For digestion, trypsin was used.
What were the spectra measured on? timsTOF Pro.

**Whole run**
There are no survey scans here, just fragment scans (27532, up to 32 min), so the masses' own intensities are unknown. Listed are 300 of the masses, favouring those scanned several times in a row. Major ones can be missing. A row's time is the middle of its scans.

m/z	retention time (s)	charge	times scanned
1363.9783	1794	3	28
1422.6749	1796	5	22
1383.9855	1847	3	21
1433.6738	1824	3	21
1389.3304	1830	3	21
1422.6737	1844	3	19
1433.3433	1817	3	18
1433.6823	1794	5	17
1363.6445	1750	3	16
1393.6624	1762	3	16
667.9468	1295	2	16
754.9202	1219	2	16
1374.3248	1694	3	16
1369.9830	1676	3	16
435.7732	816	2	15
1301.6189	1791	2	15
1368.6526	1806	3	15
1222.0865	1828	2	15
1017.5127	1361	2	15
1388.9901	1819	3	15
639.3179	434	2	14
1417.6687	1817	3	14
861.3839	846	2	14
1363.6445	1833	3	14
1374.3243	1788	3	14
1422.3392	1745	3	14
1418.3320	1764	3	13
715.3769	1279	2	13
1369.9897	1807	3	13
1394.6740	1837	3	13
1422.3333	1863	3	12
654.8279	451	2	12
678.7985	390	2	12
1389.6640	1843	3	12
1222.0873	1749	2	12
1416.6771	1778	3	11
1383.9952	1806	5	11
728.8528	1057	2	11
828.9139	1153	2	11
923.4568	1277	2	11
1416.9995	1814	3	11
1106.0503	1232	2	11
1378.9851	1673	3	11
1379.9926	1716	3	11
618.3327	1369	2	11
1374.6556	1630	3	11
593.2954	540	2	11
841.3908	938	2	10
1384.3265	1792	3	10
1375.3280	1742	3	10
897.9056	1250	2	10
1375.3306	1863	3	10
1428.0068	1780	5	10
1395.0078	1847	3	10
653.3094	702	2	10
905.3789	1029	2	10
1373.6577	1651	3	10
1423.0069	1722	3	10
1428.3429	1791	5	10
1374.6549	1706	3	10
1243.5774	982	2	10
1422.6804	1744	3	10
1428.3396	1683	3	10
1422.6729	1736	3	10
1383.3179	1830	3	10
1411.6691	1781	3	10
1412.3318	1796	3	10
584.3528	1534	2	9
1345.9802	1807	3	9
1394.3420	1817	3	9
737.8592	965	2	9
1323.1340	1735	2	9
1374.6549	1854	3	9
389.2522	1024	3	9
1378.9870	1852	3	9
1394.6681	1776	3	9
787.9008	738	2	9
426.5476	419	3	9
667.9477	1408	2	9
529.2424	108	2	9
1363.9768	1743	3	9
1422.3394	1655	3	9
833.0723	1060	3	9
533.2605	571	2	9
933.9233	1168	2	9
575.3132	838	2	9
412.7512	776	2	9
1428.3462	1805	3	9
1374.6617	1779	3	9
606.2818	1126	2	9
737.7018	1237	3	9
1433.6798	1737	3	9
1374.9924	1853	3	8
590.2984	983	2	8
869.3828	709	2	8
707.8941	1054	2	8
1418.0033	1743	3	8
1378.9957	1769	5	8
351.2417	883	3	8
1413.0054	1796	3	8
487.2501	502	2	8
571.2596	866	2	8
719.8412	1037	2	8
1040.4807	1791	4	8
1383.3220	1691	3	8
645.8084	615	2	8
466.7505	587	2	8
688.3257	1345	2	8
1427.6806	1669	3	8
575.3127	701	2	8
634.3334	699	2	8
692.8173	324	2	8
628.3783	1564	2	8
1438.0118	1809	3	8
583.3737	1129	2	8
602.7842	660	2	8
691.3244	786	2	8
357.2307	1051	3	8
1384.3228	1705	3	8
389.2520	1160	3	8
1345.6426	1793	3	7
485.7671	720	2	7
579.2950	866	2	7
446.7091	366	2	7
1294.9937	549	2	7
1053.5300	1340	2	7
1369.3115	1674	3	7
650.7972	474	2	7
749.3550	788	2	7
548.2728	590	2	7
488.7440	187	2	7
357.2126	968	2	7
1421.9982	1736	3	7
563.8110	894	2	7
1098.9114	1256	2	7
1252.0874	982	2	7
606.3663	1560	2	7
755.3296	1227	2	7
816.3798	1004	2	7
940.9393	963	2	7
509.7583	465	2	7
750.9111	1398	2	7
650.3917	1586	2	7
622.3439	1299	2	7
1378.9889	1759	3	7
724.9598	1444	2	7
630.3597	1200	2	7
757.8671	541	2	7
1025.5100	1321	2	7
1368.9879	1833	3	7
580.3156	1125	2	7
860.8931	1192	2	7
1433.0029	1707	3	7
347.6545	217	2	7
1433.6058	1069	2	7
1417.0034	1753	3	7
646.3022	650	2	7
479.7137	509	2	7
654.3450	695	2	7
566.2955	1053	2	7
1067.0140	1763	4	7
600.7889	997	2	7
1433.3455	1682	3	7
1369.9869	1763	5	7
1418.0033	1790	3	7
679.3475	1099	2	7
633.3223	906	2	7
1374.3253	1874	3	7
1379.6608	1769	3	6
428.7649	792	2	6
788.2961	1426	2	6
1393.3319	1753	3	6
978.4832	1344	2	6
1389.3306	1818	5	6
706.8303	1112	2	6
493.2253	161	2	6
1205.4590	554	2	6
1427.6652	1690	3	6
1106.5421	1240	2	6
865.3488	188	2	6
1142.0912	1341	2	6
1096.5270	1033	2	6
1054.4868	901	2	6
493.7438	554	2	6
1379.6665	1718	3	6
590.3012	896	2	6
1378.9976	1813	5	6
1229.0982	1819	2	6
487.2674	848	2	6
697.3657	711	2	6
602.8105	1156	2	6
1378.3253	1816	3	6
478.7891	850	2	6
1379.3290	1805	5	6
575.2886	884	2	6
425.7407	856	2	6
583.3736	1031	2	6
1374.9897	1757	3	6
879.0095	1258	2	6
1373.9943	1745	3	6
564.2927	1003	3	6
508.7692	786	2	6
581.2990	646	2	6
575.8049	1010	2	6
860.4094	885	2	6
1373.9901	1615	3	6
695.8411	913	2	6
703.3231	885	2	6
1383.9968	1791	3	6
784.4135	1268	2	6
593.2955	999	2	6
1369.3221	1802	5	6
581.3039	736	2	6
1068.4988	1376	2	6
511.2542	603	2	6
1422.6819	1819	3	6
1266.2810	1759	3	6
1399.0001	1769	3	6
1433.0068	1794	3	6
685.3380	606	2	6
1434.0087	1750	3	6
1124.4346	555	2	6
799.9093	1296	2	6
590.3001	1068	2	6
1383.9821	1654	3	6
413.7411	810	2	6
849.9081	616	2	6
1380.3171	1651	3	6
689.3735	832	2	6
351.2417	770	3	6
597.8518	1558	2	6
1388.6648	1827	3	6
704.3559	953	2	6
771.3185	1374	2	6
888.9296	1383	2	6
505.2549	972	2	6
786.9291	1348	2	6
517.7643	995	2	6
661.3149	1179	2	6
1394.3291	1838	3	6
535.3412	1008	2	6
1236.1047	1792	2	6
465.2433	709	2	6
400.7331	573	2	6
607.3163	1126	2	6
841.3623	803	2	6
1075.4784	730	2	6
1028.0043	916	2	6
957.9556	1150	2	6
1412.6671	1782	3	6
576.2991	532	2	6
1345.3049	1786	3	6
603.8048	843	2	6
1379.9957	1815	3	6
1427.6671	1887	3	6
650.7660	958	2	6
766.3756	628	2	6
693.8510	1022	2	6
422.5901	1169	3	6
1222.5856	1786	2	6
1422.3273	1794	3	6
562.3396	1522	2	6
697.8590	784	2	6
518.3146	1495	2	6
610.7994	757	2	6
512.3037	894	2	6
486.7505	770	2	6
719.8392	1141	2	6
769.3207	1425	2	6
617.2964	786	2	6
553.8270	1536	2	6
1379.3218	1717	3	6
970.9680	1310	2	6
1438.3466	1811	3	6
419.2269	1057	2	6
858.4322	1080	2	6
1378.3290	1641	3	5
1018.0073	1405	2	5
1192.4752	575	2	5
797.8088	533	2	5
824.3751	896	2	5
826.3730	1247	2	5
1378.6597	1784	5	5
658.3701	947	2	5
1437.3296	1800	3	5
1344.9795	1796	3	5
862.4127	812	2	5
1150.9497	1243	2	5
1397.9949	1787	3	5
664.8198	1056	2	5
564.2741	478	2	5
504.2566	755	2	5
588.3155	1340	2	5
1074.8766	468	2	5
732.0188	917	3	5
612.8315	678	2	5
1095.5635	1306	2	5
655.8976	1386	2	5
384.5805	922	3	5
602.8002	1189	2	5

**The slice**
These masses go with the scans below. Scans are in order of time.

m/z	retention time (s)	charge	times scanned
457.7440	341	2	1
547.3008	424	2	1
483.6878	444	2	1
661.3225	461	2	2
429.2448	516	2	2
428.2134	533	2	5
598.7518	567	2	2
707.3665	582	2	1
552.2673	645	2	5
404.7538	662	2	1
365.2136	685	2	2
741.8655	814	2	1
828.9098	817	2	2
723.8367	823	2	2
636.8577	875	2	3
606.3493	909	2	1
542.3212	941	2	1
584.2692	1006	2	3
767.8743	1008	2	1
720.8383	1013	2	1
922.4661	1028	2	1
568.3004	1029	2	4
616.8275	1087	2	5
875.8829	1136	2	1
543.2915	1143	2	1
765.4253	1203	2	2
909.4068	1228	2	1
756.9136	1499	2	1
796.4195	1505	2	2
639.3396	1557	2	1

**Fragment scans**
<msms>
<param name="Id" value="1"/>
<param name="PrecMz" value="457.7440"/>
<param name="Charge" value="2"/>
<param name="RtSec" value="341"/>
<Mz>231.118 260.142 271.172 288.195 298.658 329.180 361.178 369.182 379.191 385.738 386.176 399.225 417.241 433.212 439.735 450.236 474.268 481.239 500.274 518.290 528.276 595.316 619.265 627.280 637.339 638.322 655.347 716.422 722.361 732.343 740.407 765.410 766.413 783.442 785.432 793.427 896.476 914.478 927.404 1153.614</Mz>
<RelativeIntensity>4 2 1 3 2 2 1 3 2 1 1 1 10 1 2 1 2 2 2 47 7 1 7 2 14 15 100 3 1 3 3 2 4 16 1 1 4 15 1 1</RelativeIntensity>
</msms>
ID: MKHTELR
Confidence: 99%
Peak labels:
260.142: b2
271.172: y2-NH3
379.191: b3-H2O
417.241: y3
481.239: internal HTEL
500.274: y4-H2O
518.290: y4
627.280: b5
637.339: y5-H2O
638.322: y5-NH3
655.347: y5
722.361: b6-H2O
766.413: y6-NH3
783.442: y6
914.478: precursor

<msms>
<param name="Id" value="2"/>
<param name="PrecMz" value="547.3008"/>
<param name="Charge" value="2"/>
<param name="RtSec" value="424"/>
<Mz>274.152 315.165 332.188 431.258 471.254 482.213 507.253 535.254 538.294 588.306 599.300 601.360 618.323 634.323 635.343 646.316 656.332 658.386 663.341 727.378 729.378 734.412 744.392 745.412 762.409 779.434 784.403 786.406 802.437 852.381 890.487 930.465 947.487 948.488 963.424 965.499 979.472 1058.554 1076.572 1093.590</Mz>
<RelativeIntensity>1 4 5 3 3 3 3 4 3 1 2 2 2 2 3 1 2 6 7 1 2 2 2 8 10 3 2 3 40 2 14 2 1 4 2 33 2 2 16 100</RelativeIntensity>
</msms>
ID: KYGSGGLVQGK
Confidence: 99%
Peak labels:
274.152: b2-H2O
315.165: y3-NH3
332.188: y3
431.258: y4
538.294: precursor-H2O++
601.360: y6
635.343: a7
646.316: b7-NH3
658.386: y7
663.341: b7
734.412: a8
744.392: b8-H2O
745.412: y8
762.409: b8
802.437: y9
930.465: b10-NH3
947.487: b10
965.499: y10
1093.590: precursor

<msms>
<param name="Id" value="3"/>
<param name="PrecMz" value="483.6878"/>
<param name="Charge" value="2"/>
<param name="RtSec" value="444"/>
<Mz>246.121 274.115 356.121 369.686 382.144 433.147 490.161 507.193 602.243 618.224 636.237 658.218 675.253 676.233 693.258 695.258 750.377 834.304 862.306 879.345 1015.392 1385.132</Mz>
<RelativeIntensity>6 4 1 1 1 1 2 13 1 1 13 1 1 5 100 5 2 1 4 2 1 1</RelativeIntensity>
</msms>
ID: SWGEGC(cam)DR
Confidence: 99%
Peak labels:
246.121: a2
274.115: b2
433.147: y3-NH3
490.161: y4-NH3
507.193: y4
618.224: y5-H2O
636.237: y5
675.253: y6-H2O
676.233: y6-NH3
693.258: y6
862.306: y7-NH3
879.345: y7

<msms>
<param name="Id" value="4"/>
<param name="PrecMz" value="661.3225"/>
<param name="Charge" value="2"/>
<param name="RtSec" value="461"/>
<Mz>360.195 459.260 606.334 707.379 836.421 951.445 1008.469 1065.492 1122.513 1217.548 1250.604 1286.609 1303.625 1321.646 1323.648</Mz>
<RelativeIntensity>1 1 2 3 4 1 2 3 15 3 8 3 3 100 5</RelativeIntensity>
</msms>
ID: AKGGGDETFVQGR
Confidence: 99%
Peak labels:
360.195: y3
459.260: y4
606.334: y5
707.379: y6
836.421: y7
951.445: y8
1008.469: y9
1065.492: y10
1122.513: y11
1250.604: y12
1321.646: precursor

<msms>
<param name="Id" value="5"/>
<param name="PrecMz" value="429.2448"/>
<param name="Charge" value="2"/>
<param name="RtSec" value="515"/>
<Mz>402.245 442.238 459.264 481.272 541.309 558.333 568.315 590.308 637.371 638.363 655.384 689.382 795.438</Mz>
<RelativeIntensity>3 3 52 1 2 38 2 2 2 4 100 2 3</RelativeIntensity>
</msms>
ID: TTPVGGGIR
Confidence: 99%
Peak labels:
402.245: y4
442.238: y5-NH3
459.264: y5
541.309: y6-NH3
558.333: y6
638.363: y7-NH3
655.384: y7

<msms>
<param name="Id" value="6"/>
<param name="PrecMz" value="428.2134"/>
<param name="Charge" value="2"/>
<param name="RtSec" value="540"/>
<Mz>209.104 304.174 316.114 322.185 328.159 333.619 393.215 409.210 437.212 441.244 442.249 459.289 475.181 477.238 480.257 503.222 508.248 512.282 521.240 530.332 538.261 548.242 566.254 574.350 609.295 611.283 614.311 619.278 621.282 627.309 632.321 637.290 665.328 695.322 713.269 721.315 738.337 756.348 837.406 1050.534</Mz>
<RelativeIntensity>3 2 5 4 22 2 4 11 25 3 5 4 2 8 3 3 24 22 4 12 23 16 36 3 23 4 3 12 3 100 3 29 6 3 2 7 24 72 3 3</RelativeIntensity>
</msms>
ID: VEDALHAT
Confidence: 99%
Peak labels:
209.104: internal HA
316.114: internal EDA
322.185: internal ALH
328.159: y3
437.212: internal DALH
441.244: y4
512.282: y5
609.295: y6-H2O
627.309: y6
665.328: b6
738.337: y7-H2O
756.348: y7

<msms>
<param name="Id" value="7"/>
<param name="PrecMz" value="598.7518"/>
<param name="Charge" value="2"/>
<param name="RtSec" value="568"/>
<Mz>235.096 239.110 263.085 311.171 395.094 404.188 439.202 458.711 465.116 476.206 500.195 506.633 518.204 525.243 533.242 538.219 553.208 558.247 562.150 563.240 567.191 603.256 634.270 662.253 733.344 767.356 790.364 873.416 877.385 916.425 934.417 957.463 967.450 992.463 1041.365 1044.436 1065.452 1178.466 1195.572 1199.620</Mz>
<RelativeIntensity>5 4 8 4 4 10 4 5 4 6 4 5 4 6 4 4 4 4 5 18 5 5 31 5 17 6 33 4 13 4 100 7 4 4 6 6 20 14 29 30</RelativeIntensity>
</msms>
ID: MMGSGVASGEDR
Confidence: 99%
Peak labels:
235.096: a2
263.085: b2
439.202: y9++
458.711: y10-H2O++
476.206: y4
533.242: y11++
563.240: b6
634.270: b7
733.344: y7
790.364: y8
877.385: y9
916.425: y10-H2O
934.417: y10
1065.452: y11

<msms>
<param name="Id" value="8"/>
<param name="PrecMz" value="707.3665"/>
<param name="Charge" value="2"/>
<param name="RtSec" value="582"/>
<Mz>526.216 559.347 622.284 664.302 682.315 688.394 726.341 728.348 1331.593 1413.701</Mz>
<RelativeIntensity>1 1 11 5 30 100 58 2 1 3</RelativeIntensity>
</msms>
ID: no confident match

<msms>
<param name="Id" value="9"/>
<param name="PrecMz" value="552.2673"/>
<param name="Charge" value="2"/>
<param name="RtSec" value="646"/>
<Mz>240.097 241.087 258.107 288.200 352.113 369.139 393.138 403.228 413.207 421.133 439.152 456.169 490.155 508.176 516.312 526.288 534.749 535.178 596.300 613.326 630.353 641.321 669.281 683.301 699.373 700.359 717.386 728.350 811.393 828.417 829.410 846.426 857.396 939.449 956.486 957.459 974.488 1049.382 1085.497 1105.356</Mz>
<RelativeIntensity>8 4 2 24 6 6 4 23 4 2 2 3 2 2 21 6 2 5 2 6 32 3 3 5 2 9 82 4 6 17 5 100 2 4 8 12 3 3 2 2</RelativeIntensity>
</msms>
ID: EQESNLDLR
Confidence: 99%
Peak labels:
240.097: b2-H2O
258.107: b2
288.200: y2
369.139: b3-H2O
403.228: y3
456.169: b4-H2O
516.312: y4
613.326: y5-NH3
630.353: y5
683.301: b6-H2O
699.373: y6-H2O
700.359: y6-NH3
717.386: y6
828.417: y7-H2O
846.426: y7
957.459: y8-NH3
974.488: y8

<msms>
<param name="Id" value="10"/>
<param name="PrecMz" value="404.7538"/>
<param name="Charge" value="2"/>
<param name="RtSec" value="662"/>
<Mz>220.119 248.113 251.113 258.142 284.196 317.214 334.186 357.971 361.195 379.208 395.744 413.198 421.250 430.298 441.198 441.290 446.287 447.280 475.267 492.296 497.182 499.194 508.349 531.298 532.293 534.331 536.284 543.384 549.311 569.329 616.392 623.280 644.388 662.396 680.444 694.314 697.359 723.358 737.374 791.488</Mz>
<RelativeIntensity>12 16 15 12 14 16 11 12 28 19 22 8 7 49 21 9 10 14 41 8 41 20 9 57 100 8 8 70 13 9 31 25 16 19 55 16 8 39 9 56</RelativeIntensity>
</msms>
ID: QHLLGLK
Confidence: 99%
Peak labels:
248.113: b2-H2O
284.196: internal LLG
317.214: y3
361.195: b3-H2O
379.208: b3
395.744: precursor-H2O++
430.298: y4
475.267: b4-NH3
492.296: b4
531.298: b5-H2O
532.293: b5-NH3
543.384: y5
549.311: b5
644.388: b6-H2O
662.396: b6
680.444: y6

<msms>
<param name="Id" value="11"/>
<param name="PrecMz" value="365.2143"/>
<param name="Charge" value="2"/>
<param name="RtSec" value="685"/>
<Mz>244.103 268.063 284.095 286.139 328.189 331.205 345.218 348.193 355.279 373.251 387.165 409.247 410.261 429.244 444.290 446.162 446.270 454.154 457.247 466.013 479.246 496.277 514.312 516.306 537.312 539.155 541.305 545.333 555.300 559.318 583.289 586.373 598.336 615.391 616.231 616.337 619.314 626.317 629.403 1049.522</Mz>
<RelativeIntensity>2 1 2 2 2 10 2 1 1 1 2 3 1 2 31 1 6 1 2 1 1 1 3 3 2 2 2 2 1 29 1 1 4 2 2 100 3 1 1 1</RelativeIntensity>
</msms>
ID: IGDVLGR
Confidence: 30%
Other candidates: IGDVIGR, probability 30%; LGDVLGR, probability 30%
The I/L forms fit the peaks equally well.
Peak labels for the leading candidate:
286.139: b3
345.218: y3
444.290: y4
541.305: y5-H2O
555.300: b6
559.318: y5
598.336: y6-H2O
616.337: y6

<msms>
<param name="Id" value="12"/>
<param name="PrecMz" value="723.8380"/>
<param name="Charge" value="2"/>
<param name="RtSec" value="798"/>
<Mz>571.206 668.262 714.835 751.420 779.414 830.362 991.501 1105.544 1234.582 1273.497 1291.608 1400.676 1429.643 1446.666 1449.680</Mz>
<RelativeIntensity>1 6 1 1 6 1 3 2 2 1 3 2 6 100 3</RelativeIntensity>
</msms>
ID: RIQYAFPDNEGH
Confidence: 99%
Peak labels:
571.206: y5
668.262: y6
714.835: precursor-H2O++
751.420: a6
779.414: b6
991.501: b8
1105.544: b9
1234.582: b10
1291.608: b11
1446.666: precursor

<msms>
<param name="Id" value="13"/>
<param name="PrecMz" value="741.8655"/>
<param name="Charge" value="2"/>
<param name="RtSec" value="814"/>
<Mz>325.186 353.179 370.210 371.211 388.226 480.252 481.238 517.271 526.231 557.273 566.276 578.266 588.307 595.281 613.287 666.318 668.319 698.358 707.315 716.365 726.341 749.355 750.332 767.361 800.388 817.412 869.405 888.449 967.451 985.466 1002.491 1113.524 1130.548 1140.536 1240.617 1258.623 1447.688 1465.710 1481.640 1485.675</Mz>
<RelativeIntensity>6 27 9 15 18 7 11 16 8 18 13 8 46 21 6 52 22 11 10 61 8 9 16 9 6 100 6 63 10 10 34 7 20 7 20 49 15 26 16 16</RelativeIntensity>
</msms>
ID: (pyro)-QLQQNATQAEVNR
Confidence: 99%
Peak labels:
325.186: a3
353.179: b3
388.226: y3
481.238: b4
517.271: y4
588.307: y5
595.281: b5
666.318: b6
698.358: y6-H2O
716.365: y6
749.355: b7-H2O
750.332: b7-NH3
767.361: b7
800.388: y7-NH3
817.412: y7
888.449: y8
985.466: y9-NH3
1002.491: y9
1113.524: y10-NH3
1130.548: y10

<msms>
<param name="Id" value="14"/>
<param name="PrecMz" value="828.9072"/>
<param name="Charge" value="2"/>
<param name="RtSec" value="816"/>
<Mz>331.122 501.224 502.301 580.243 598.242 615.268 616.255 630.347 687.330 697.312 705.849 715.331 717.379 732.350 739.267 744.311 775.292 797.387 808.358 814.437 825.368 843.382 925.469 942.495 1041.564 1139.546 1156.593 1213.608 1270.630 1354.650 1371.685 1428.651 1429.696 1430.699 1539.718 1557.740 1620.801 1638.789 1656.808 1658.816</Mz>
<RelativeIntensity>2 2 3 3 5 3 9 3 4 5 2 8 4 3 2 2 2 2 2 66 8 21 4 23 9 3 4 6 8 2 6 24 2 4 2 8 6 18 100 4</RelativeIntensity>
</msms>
ID: VEGTGGDVQPSQDLVR
Confidence: 99%
Peak labels:
331.122: internal SQD
501.224: b6
502.301: y4
598.242: b7-H2O
616.255: b7
630.347: y5
687.330: a8
697.312: b8-H2O
705.849: y14-H2O++
715.331: b8
717.379: y6
814.437: y7
825.368: b9-H2O
843.382: b9
925.469: y8-NH3
942.495: y8
1041.564: y9
1139.546: y10-NH3
1156.593: y10
1213.608: y11
1270.630: y12
1354.650: y13-NH3
1371.685: y13
1539.718: y15-H2O
1557.740: y15
1656.808: precursor

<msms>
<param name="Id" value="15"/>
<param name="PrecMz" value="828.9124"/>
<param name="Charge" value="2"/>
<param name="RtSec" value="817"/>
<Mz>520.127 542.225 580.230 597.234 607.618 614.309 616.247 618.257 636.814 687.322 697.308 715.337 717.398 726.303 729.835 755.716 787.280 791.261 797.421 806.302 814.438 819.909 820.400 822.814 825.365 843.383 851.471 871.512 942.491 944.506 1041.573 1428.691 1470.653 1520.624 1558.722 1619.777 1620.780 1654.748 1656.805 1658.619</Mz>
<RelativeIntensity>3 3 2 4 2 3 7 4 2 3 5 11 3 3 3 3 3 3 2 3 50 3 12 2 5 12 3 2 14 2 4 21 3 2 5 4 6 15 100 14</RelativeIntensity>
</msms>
Same precursor as scan 14 and at about the same time. Shared peaks include scan 14's b7, b8, b9, y7, y8 and y9.
ID: VEGTGGDVQPSQDLVR
Confidence: 85%
Peak labels:
616.247: b7
697.308: b8-H2O
715.337: b8
717.398: y6
797.421: y7-NH3
814.438: y7
819.909: precursor-H2O++
820.400: precursor-NH3++
825.365: b9-H2O
843.383: b9
942.491: y8
1041.573: y9
1428.691: y14
1656.805: precursor

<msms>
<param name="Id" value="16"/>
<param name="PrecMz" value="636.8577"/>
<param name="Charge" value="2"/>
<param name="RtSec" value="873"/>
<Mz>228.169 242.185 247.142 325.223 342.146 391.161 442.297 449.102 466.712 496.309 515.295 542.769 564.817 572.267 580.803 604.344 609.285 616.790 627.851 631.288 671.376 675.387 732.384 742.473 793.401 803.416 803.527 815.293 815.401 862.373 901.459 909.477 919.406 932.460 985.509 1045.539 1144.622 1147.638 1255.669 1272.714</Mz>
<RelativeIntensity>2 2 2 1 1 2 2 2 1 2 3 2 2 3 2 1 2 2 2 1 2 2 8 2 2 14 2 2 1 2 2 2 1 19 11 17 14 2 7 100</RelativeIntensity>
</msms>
ID: KVIEAESLDLR
Confidence: 99%
Peak labels:
228.169: b2
627.851: precursor-H2O++
732.384: y6
803.416: y7
932.460: y8
985.509: b9
1045.539: y9
1144.622: y10

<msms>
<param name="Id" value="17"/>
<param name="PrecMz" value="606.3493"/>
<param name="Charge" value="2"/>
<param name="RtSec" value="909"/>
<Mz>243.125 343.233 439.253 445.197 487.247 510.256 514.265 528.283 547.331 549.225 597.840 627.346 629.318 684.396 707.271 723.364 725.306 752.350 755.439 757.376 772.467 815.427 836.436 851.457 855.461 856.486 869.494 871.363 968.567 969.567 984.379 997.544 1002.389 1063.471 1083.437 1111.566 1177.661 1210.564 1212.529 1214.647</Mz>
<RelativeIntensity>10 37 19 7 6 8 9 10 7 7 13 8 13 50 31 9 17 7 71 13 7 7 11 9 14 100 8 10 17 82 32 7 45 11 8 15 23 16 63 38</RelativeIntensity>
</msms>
ID: EILTAQNVPVK
Confidence: 99%
Peak labels:
343.233: y3
439.253: b4-H2O
597.840: precursor-NH3++
684.396: y6
755.439: y7
851.457: b8-H2O
856.486: y8
969.567: y9

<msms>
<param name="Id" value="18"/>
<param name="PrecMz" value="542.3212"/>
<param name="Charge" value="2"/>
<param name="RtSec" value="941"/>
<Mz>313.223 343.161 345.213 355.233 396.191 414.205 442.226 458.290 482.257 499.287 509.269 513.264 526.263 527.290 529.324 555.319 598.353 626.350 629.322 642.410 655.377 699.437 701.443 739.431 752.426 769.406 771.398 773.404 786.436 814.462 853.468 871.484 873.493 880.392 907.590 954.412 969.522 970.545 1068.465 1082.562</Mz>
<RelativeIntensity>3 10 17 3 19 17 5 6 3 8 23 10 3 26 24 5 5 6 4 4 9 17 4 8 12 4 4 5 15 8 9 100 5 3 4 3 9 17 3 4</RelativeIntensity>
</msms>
ID: IVGDGIAIKPT
Confidence: 99%
Peak labels:
313.223: internal AIK
343.161: internal GDGI
345.213: y3
355.233: internal GIAI
442.226: b5
458.290: y4
529.324: y5
555.319: b6
598.353: a7
626.350: b7
642.410: y6
699.437: y7
739.431: b8
814.462: y8
853.468: y9-H2O
871.484: y9
970.545: y10

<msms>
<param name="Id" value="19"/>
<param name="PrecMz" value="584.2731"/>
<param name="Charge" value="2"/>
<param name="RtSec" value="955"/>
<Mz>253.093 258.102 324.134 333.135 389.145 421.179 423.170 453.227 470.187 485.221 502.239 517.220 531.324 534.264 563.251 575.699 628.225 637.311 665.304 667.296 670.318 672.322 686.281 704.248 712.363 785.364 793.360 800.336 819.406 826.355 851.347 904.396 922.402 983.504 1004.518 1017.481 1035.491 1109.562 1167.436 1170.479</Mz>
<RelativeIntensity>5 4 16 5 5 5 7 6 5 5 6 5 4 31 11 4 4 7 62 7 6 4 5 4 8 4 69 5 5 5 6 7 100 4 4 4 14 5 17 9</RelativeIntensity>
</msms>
ID: DHAPLMQEIN
Confidence: 99%
Peak labels:
253.093: b2
324.134: b3
389.145: internal MQE
421.179: b4
534.264: b5
637.311: a6
665.304: b6
712.363: internal PLMQEI
793.360: b7
904.396: b8-H2O
922.402: b8
1017.481: b9-H2O
1035.491: b9

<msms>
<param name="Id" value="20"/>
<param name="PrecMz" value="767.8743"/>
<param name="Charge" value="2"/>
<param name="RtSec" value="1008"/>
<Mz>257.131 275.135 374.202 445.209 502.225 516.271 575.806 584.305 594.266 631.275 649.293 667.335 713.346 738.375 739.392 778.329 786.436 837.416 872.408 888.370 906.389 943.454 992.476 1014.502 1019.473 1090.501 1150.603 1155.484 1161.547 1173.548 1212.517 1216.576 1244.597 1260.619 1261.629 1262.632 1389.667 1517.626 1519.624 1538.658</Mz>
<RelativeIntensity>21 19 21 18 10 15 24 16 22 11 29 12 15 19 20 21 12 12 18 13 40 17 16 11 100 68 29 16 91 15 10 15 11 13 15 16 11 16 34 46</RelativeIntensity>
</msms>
ID: FASGSQAEQLAAVQQ
Confidence: 99%
Peak labels:
275.135: y2
374.202: y3
516.271: y5
631.275: b7-H2O
649.293: b7
778.329: b8
888.370: b9-H2O
906.389: b9
1019.473: b10
1090.501: b11
1161.547: b12
1260.619: b13
1261.629: b13 M+1
1262.632: b13 M+2

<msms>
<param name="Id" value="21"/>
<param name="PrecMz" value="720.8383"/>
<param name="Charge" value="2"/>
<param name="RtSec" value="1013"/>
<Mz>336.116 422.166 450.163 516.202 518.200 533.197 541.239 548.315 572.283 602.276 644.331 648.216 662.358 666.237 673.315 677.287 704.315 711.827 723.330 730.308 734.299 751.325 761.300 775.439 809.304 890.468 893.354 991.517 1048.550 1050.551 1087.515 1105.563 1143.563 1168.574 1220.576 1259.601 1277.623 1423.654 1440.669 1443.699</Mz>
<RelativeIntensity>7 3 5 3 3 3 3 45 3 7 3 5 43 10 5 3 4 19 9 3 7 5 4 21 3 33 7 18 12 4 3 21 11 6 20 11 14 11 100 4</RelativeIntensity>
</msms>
ID: YGDGGTDINPLYR
Confidence: 99%
Peak labels:
336.116: b3
422.166: a5
450.163: b5
533.197: b6-H2O
548.315: y4
602.276: y11-NH3++
648.216: b7-H2O
662.358: y5
666.237: b7
711.827: precursor-H2O++
761.300: b8-H2O
775.439: y6
890.468: y7
893.354: b9
991.517: y8
1048.550: y9
1105.563: y10
1220.576: y11
1259.601: y12-H2O
1277.623: y12
1440.669: precursor

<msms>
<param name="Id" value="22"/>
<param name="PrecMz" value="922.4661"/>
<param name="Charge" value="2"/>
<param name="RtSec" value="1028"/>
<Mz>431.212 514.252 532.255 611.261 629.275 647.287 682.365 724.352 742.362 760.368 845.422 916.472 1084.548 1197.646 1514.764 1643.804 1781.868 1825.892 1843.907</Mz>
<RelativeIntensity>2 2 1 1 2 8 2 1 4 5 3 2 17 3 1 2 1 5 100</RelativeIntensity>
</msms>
ID: SLETTDLPAAYHIEQR
Confidence: 90%
Peak labels:
431.212: b4
514.252: b5-H2O
532.255: b5
629.275: b6-H2O
647.287: b6
682.365: y5
742.362: b7-H2O
760.368: b7
845.422: y6
916.472: y7
1084.548: y9
1197.646: y10
1514.764: y13
1643.804: y14
1843.907: precursor

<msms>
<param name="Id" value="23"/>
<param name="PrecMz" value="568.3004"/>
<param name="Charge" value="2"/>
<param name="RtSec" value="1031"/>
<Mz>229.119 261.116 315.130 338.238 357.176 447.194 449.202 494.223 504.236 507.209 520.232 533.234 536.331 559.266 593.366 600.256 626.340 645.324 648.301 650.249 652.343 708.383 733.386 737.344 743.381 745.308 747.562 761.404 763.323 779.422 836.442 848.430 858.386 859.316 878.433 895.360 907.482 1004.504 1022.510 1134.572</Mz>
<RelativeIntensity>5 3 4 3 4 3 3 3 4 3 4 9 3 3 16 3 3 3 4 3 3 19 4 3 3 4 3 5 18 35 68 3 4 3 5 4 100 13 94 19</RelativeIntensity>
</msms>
ID: IDAGADGYLLK
Confidence: 99%
Peak labels:
229.119: b2
315.130: internal DAGA
357.176: b4
449.202: internal DGYL
536.331: y4
593.366: y5
600.256: b7
708.383: y6
745.308: b8-H2O
761.404: y7-H2O
763.323: b8
779.422: y7
836.442: y8
858.386: b9-H2O
907.482: y9
1004.504: y10-H2O
1022.510: y10

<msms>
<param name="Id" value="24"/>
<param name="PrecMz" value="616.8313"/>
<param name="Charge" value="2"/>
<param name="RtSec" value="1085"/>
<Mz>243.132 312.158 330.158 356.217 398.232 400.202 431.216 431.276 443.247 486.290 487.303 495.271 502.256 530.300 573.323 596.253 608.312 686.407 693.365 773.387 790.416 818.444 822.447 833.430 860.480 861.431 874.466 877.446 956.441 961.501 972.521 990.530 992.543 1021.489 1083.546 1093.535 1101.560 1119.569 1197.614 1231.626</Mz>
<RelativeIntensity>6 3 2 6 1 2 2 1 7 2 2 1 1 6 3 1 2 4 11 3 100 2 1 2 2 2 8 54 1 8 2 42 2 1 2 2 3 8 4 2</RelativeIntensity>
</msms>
ID: IELSPYLQNR
Confidence: 99%
Peak labels:
243.132: b2
356.217: b3
443.247: b4
530.300: y4
608.312: precursor-NH3++
693.365: y5
773.387: y6-NH3
790.416: y6
877.446: y7
972.521: y8-H2O
990.530: y8
1101.560: y9-H2O
1119.569: y9

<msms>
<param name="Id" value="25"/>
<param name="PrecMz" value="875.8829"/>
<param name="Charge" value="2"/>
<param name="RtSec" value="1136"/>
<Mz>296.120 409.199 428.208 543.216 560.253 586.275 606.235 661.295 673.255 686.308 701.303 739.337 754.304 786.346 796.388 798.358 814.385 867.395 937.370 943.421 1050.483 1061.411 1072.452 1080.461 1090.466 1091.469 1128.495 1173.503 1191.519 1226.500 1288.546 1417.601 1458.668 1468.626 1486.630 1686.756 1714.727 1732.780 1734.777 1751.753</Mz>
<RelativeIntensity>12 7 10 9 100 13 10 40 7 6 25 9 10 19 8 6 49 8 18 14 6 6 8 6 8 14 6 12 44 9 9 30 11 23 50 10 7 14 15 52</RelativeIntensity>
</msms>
ID: LEGQASDIEM(ox)TPESLD
Confidence: 99%
Peak labels:
428.208: b4
560.253: y5
586.275: b6
661.295: y6
701.303: b7
796.388: b8-H2O
814.385: b8
937.370: y8
943.421: b9
1072.452: b10-H2O
1090.466: b10
1173.503: b11-H2O
1191.519: b11
1288.546: b12
1417.601: b13
1486.630: b14-H2O

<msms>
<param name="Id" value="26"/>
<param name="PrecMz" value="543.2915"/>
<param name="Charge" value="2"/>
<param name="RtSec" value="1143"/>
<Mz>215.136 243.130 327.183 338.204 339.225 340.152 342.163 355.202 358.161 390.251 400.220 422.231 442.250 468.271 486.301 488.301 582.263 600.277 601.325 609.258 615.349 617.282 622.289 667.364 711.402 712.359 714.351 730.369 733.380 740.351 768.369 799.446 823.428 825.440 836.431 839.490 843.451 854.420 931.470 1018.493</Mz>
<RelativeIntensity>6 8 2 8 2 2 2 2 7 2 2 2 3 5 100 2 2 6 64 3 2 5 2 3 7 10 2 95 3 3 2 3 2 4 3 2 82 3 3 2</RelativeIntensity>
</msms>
ID: ELLEDPTRL
Confidence: 99%
Peak labels:
215.136: a2
243.130: b2
338.204: b3-H2O
358.161: internal LED
422.231: y7++
486.301: y4
600.277: b5
601.325: y5
712.359: y6-H2O
730.369: y6
825.440: y7-H2O
843.451: y7

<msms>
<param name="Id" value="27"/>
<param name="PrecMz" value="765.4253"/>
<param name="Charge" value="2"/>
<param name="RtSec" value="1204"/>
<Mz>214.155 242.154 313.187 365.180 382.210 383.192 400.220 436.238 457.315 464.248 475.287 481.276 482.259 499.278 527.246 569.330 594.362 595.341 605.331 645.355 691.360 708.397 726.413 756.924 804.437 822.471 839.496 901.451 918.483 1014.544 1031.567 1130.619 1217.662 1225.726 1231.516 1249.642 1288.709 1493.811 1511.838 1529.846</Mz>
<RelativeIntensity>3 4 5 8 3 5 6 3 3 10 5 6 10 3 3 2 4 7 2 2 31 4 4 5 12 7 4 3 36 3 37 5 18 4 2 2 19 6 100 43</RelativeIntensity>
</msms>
ID: QIASVLNISEQTVK
Confidence: 99%
Peak labels:
214.155: a2
242.154: b2
313.187: b3
382.210: b4-H2O
383.192: b4-NH3
400.220: b4
475.287: y4
481.276: b5-H2O
482.259: b5-NH3
499.278: b5
594.362: b6-H2O
595.341: b6-NH3
691.360: y6
708.397: b7-H2O
726.413: b7
756.924: precursor-NH3++
804.437: y7
822.471: b8-NH3
839.496: b8
901.451: y8-NH3
918.483: y8
1014.544: y9-NH3
1031.567: y9
1130.619: y10
1217.662: y11
1288.709: y12
1529.846: precursor

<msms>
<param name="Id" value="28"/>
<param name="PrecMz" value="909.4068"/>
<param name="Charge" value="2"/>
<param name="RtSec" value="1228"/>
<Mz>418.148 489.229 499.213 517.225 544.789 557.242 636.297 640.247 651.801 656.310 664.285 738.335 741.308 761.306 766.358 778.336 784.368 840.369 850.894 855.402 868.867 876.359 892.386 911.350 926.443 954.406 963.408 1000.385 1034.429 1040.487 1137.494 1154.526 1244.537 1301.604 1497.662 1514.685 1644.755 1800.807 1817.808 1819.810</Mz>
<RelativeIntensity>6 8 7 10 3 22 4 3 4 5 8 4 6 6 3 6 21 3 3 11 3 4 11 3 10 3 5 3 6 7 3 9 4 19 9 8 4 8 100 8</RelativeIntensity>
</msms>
ID: SSEGGVFNNAAQVWNHT
Confidence: 99%
Peak labels:
418.148: b5
489.229: a6
499.213: b6-H2O
517.225: b6
557.242: y4
636.297: a7
656.310: y5
664.285: b7
761.306: b8-NH3
766.358: y6-H2O
778.336: b8
784.368: y6
855.402: y7
892.386: b9
926.443: y8
963.408: b10
1034.429: b11
1040.487: y9
1137.494: y10-NH3
1154.526: y10
1244.537: b13-NH3
1301.604: y11
1497.662: y14-NH3
1514.685: y14
1817.808: precursor

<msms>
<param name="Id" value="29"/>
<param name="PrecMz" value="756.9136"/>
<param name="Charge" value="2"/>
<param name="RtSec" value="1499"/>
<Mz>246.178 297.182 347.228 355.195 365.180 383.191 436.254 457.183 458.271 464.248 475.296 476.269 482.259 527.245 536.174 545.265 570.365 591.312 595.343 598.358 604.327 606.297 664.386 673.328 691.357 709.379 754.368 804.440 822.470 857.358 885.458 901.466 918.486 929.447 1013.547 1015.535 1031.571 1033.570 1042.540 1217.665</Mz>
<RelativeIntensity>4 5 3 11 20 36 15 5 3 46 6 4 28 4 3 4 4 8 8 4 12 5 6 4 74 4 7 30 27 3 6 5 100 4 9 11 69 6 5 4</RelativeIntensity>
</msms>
Relative to scan 27, this peptide measures about 17.02 Da lighter. Shared peaks include scan 27's y6, y7, y8, y9 and y11. Shifted by that mass: scan 27's b4 to 383.191, b5 to 482.259, b7 to 709.379, b8 to 822.470.
ID: (pyro)-QIASVLNISEQTVK
Confidence: 99%
Peak labels:
246.178: y2
347.228: y3
355.195: a4
365.180: b4-H2O
383.191: b4
464.248: b5-H2O
482.259: b5
595.343: b6
604.327: y5
691.357: y6
709.379: b7
804.440: y7
822.470: b8
901.466: y8-NH3
918.486: y8
1013.547: y9-H2O
1031.571: y9
1217.665: y11

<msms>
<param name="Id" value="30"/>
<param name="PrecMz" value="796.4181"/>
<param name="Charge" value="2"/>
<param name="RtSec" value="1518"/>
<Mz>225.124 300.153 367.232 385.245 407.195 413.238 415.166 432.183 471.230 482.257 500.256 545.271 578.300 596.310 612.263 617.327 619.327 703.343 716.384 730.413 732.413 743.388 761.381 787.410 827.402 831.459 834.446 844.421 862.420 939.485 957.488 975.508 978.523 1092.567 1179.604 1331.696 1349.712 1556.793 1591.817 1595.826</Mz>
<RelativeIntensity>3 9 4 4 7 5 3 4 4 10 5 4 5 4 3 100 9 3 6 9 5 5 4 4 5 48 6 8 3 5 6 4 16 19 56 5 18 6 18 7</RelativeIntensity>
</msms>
ID: EIGISNFTIPLMEK
Confidence: 99%
Peak labels:
225.124: b2-H2O
300.153: b3
385.245: a4
407.195: y3
413.238: b4
482.257: b5-H2O
596.310: b6-H2O
617.327: y5
730.413: y6
761.381: b7
787.410: precursor-H2O++
831.459: y7
844.421: b8-H2O
862.420: b8
957.488: b9-H2O
975.508: b9
978.523: y8
1092.567: y9
1179.604: y10
1331.696: y12-H2O
1349.712: y12

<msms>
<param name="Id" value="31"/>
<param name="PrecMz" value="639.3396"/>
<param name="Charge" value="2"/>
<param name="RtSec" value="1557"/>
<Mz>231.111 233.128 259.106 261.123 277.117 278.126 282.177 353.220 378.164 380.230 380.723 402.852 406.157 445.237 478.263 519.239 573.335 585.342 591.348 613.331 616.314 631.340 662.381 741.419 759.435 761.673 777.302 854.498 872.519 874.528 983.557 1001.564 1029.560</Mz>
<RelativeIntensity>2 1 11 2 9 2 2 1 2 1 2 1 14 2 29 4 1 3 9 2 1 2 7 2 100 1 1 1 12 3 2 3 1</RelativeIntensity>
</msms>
ID: (ac)-SFELPALPYAK
Confidence: 99%
Peak labels:
233.128: internal PY-CO
259.106: b2-H2O
261.123: internal PY
277.117: b2
282.177: internal LPA
378.164: a3
406.157: b3
478.263: y4
519.239: b4
591.348: y5
613.331: internal PALPYA
662.381: y6
759.435: y7
872.519: y8
983.557: y9-H2O
1001.564: y9

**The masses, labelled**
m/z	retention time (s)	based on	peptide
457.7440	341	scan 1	MKHTELR
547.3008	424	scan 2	KYGSGGLVQGK
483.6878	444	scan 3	SWGEGC(cam)DR
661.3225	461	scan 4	AKGGGDETFVQGR
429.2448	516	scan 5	TTPVGGGIR
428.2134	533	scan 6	VEDALHAT
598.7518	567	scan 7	MMGSGVASGEDR
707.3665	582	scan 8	unknown
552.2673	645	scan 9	EQESNLDLR
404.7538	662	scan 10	QHLLGLK
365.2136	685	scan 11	IGDVLGR (I or L uncertain)
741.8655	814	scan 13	(pyro)-QLQQNATQAEVNR
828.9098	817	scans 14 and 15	VEGTGGDVQPSQDLVR
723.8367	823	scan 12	RIQYAFPDNEGH
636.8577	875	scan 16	KVIEAESLDLR
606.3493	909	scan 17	EILTAQNVPVK
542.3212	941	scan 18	IVGDGIAIKPT
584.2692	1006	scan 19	DHAPLMQEIN
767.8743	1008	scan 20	FASGSQAEQLAAVQQ
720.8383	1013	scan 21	YGDGGTDINPLYR
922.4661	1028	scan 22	SLETTDLPAAYHIEQR
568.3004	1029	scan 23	IDAGADGYLLK
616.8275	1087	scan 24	IELSPYLQNR
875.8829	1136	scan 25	LEGQASDIEM(ox)TPESLD
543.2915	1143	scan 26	ELLEDPTRL
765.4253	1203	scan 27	QIASVLNISEQTVK
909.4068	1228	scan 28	SSEGGVFNNAAQVWNHT
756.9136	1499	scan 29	(pyro)-QIASVLNISEQTVK
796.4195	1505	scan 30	EIGISNFTIPLMEK
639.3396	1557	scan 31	(ac)-SFELPALPYAK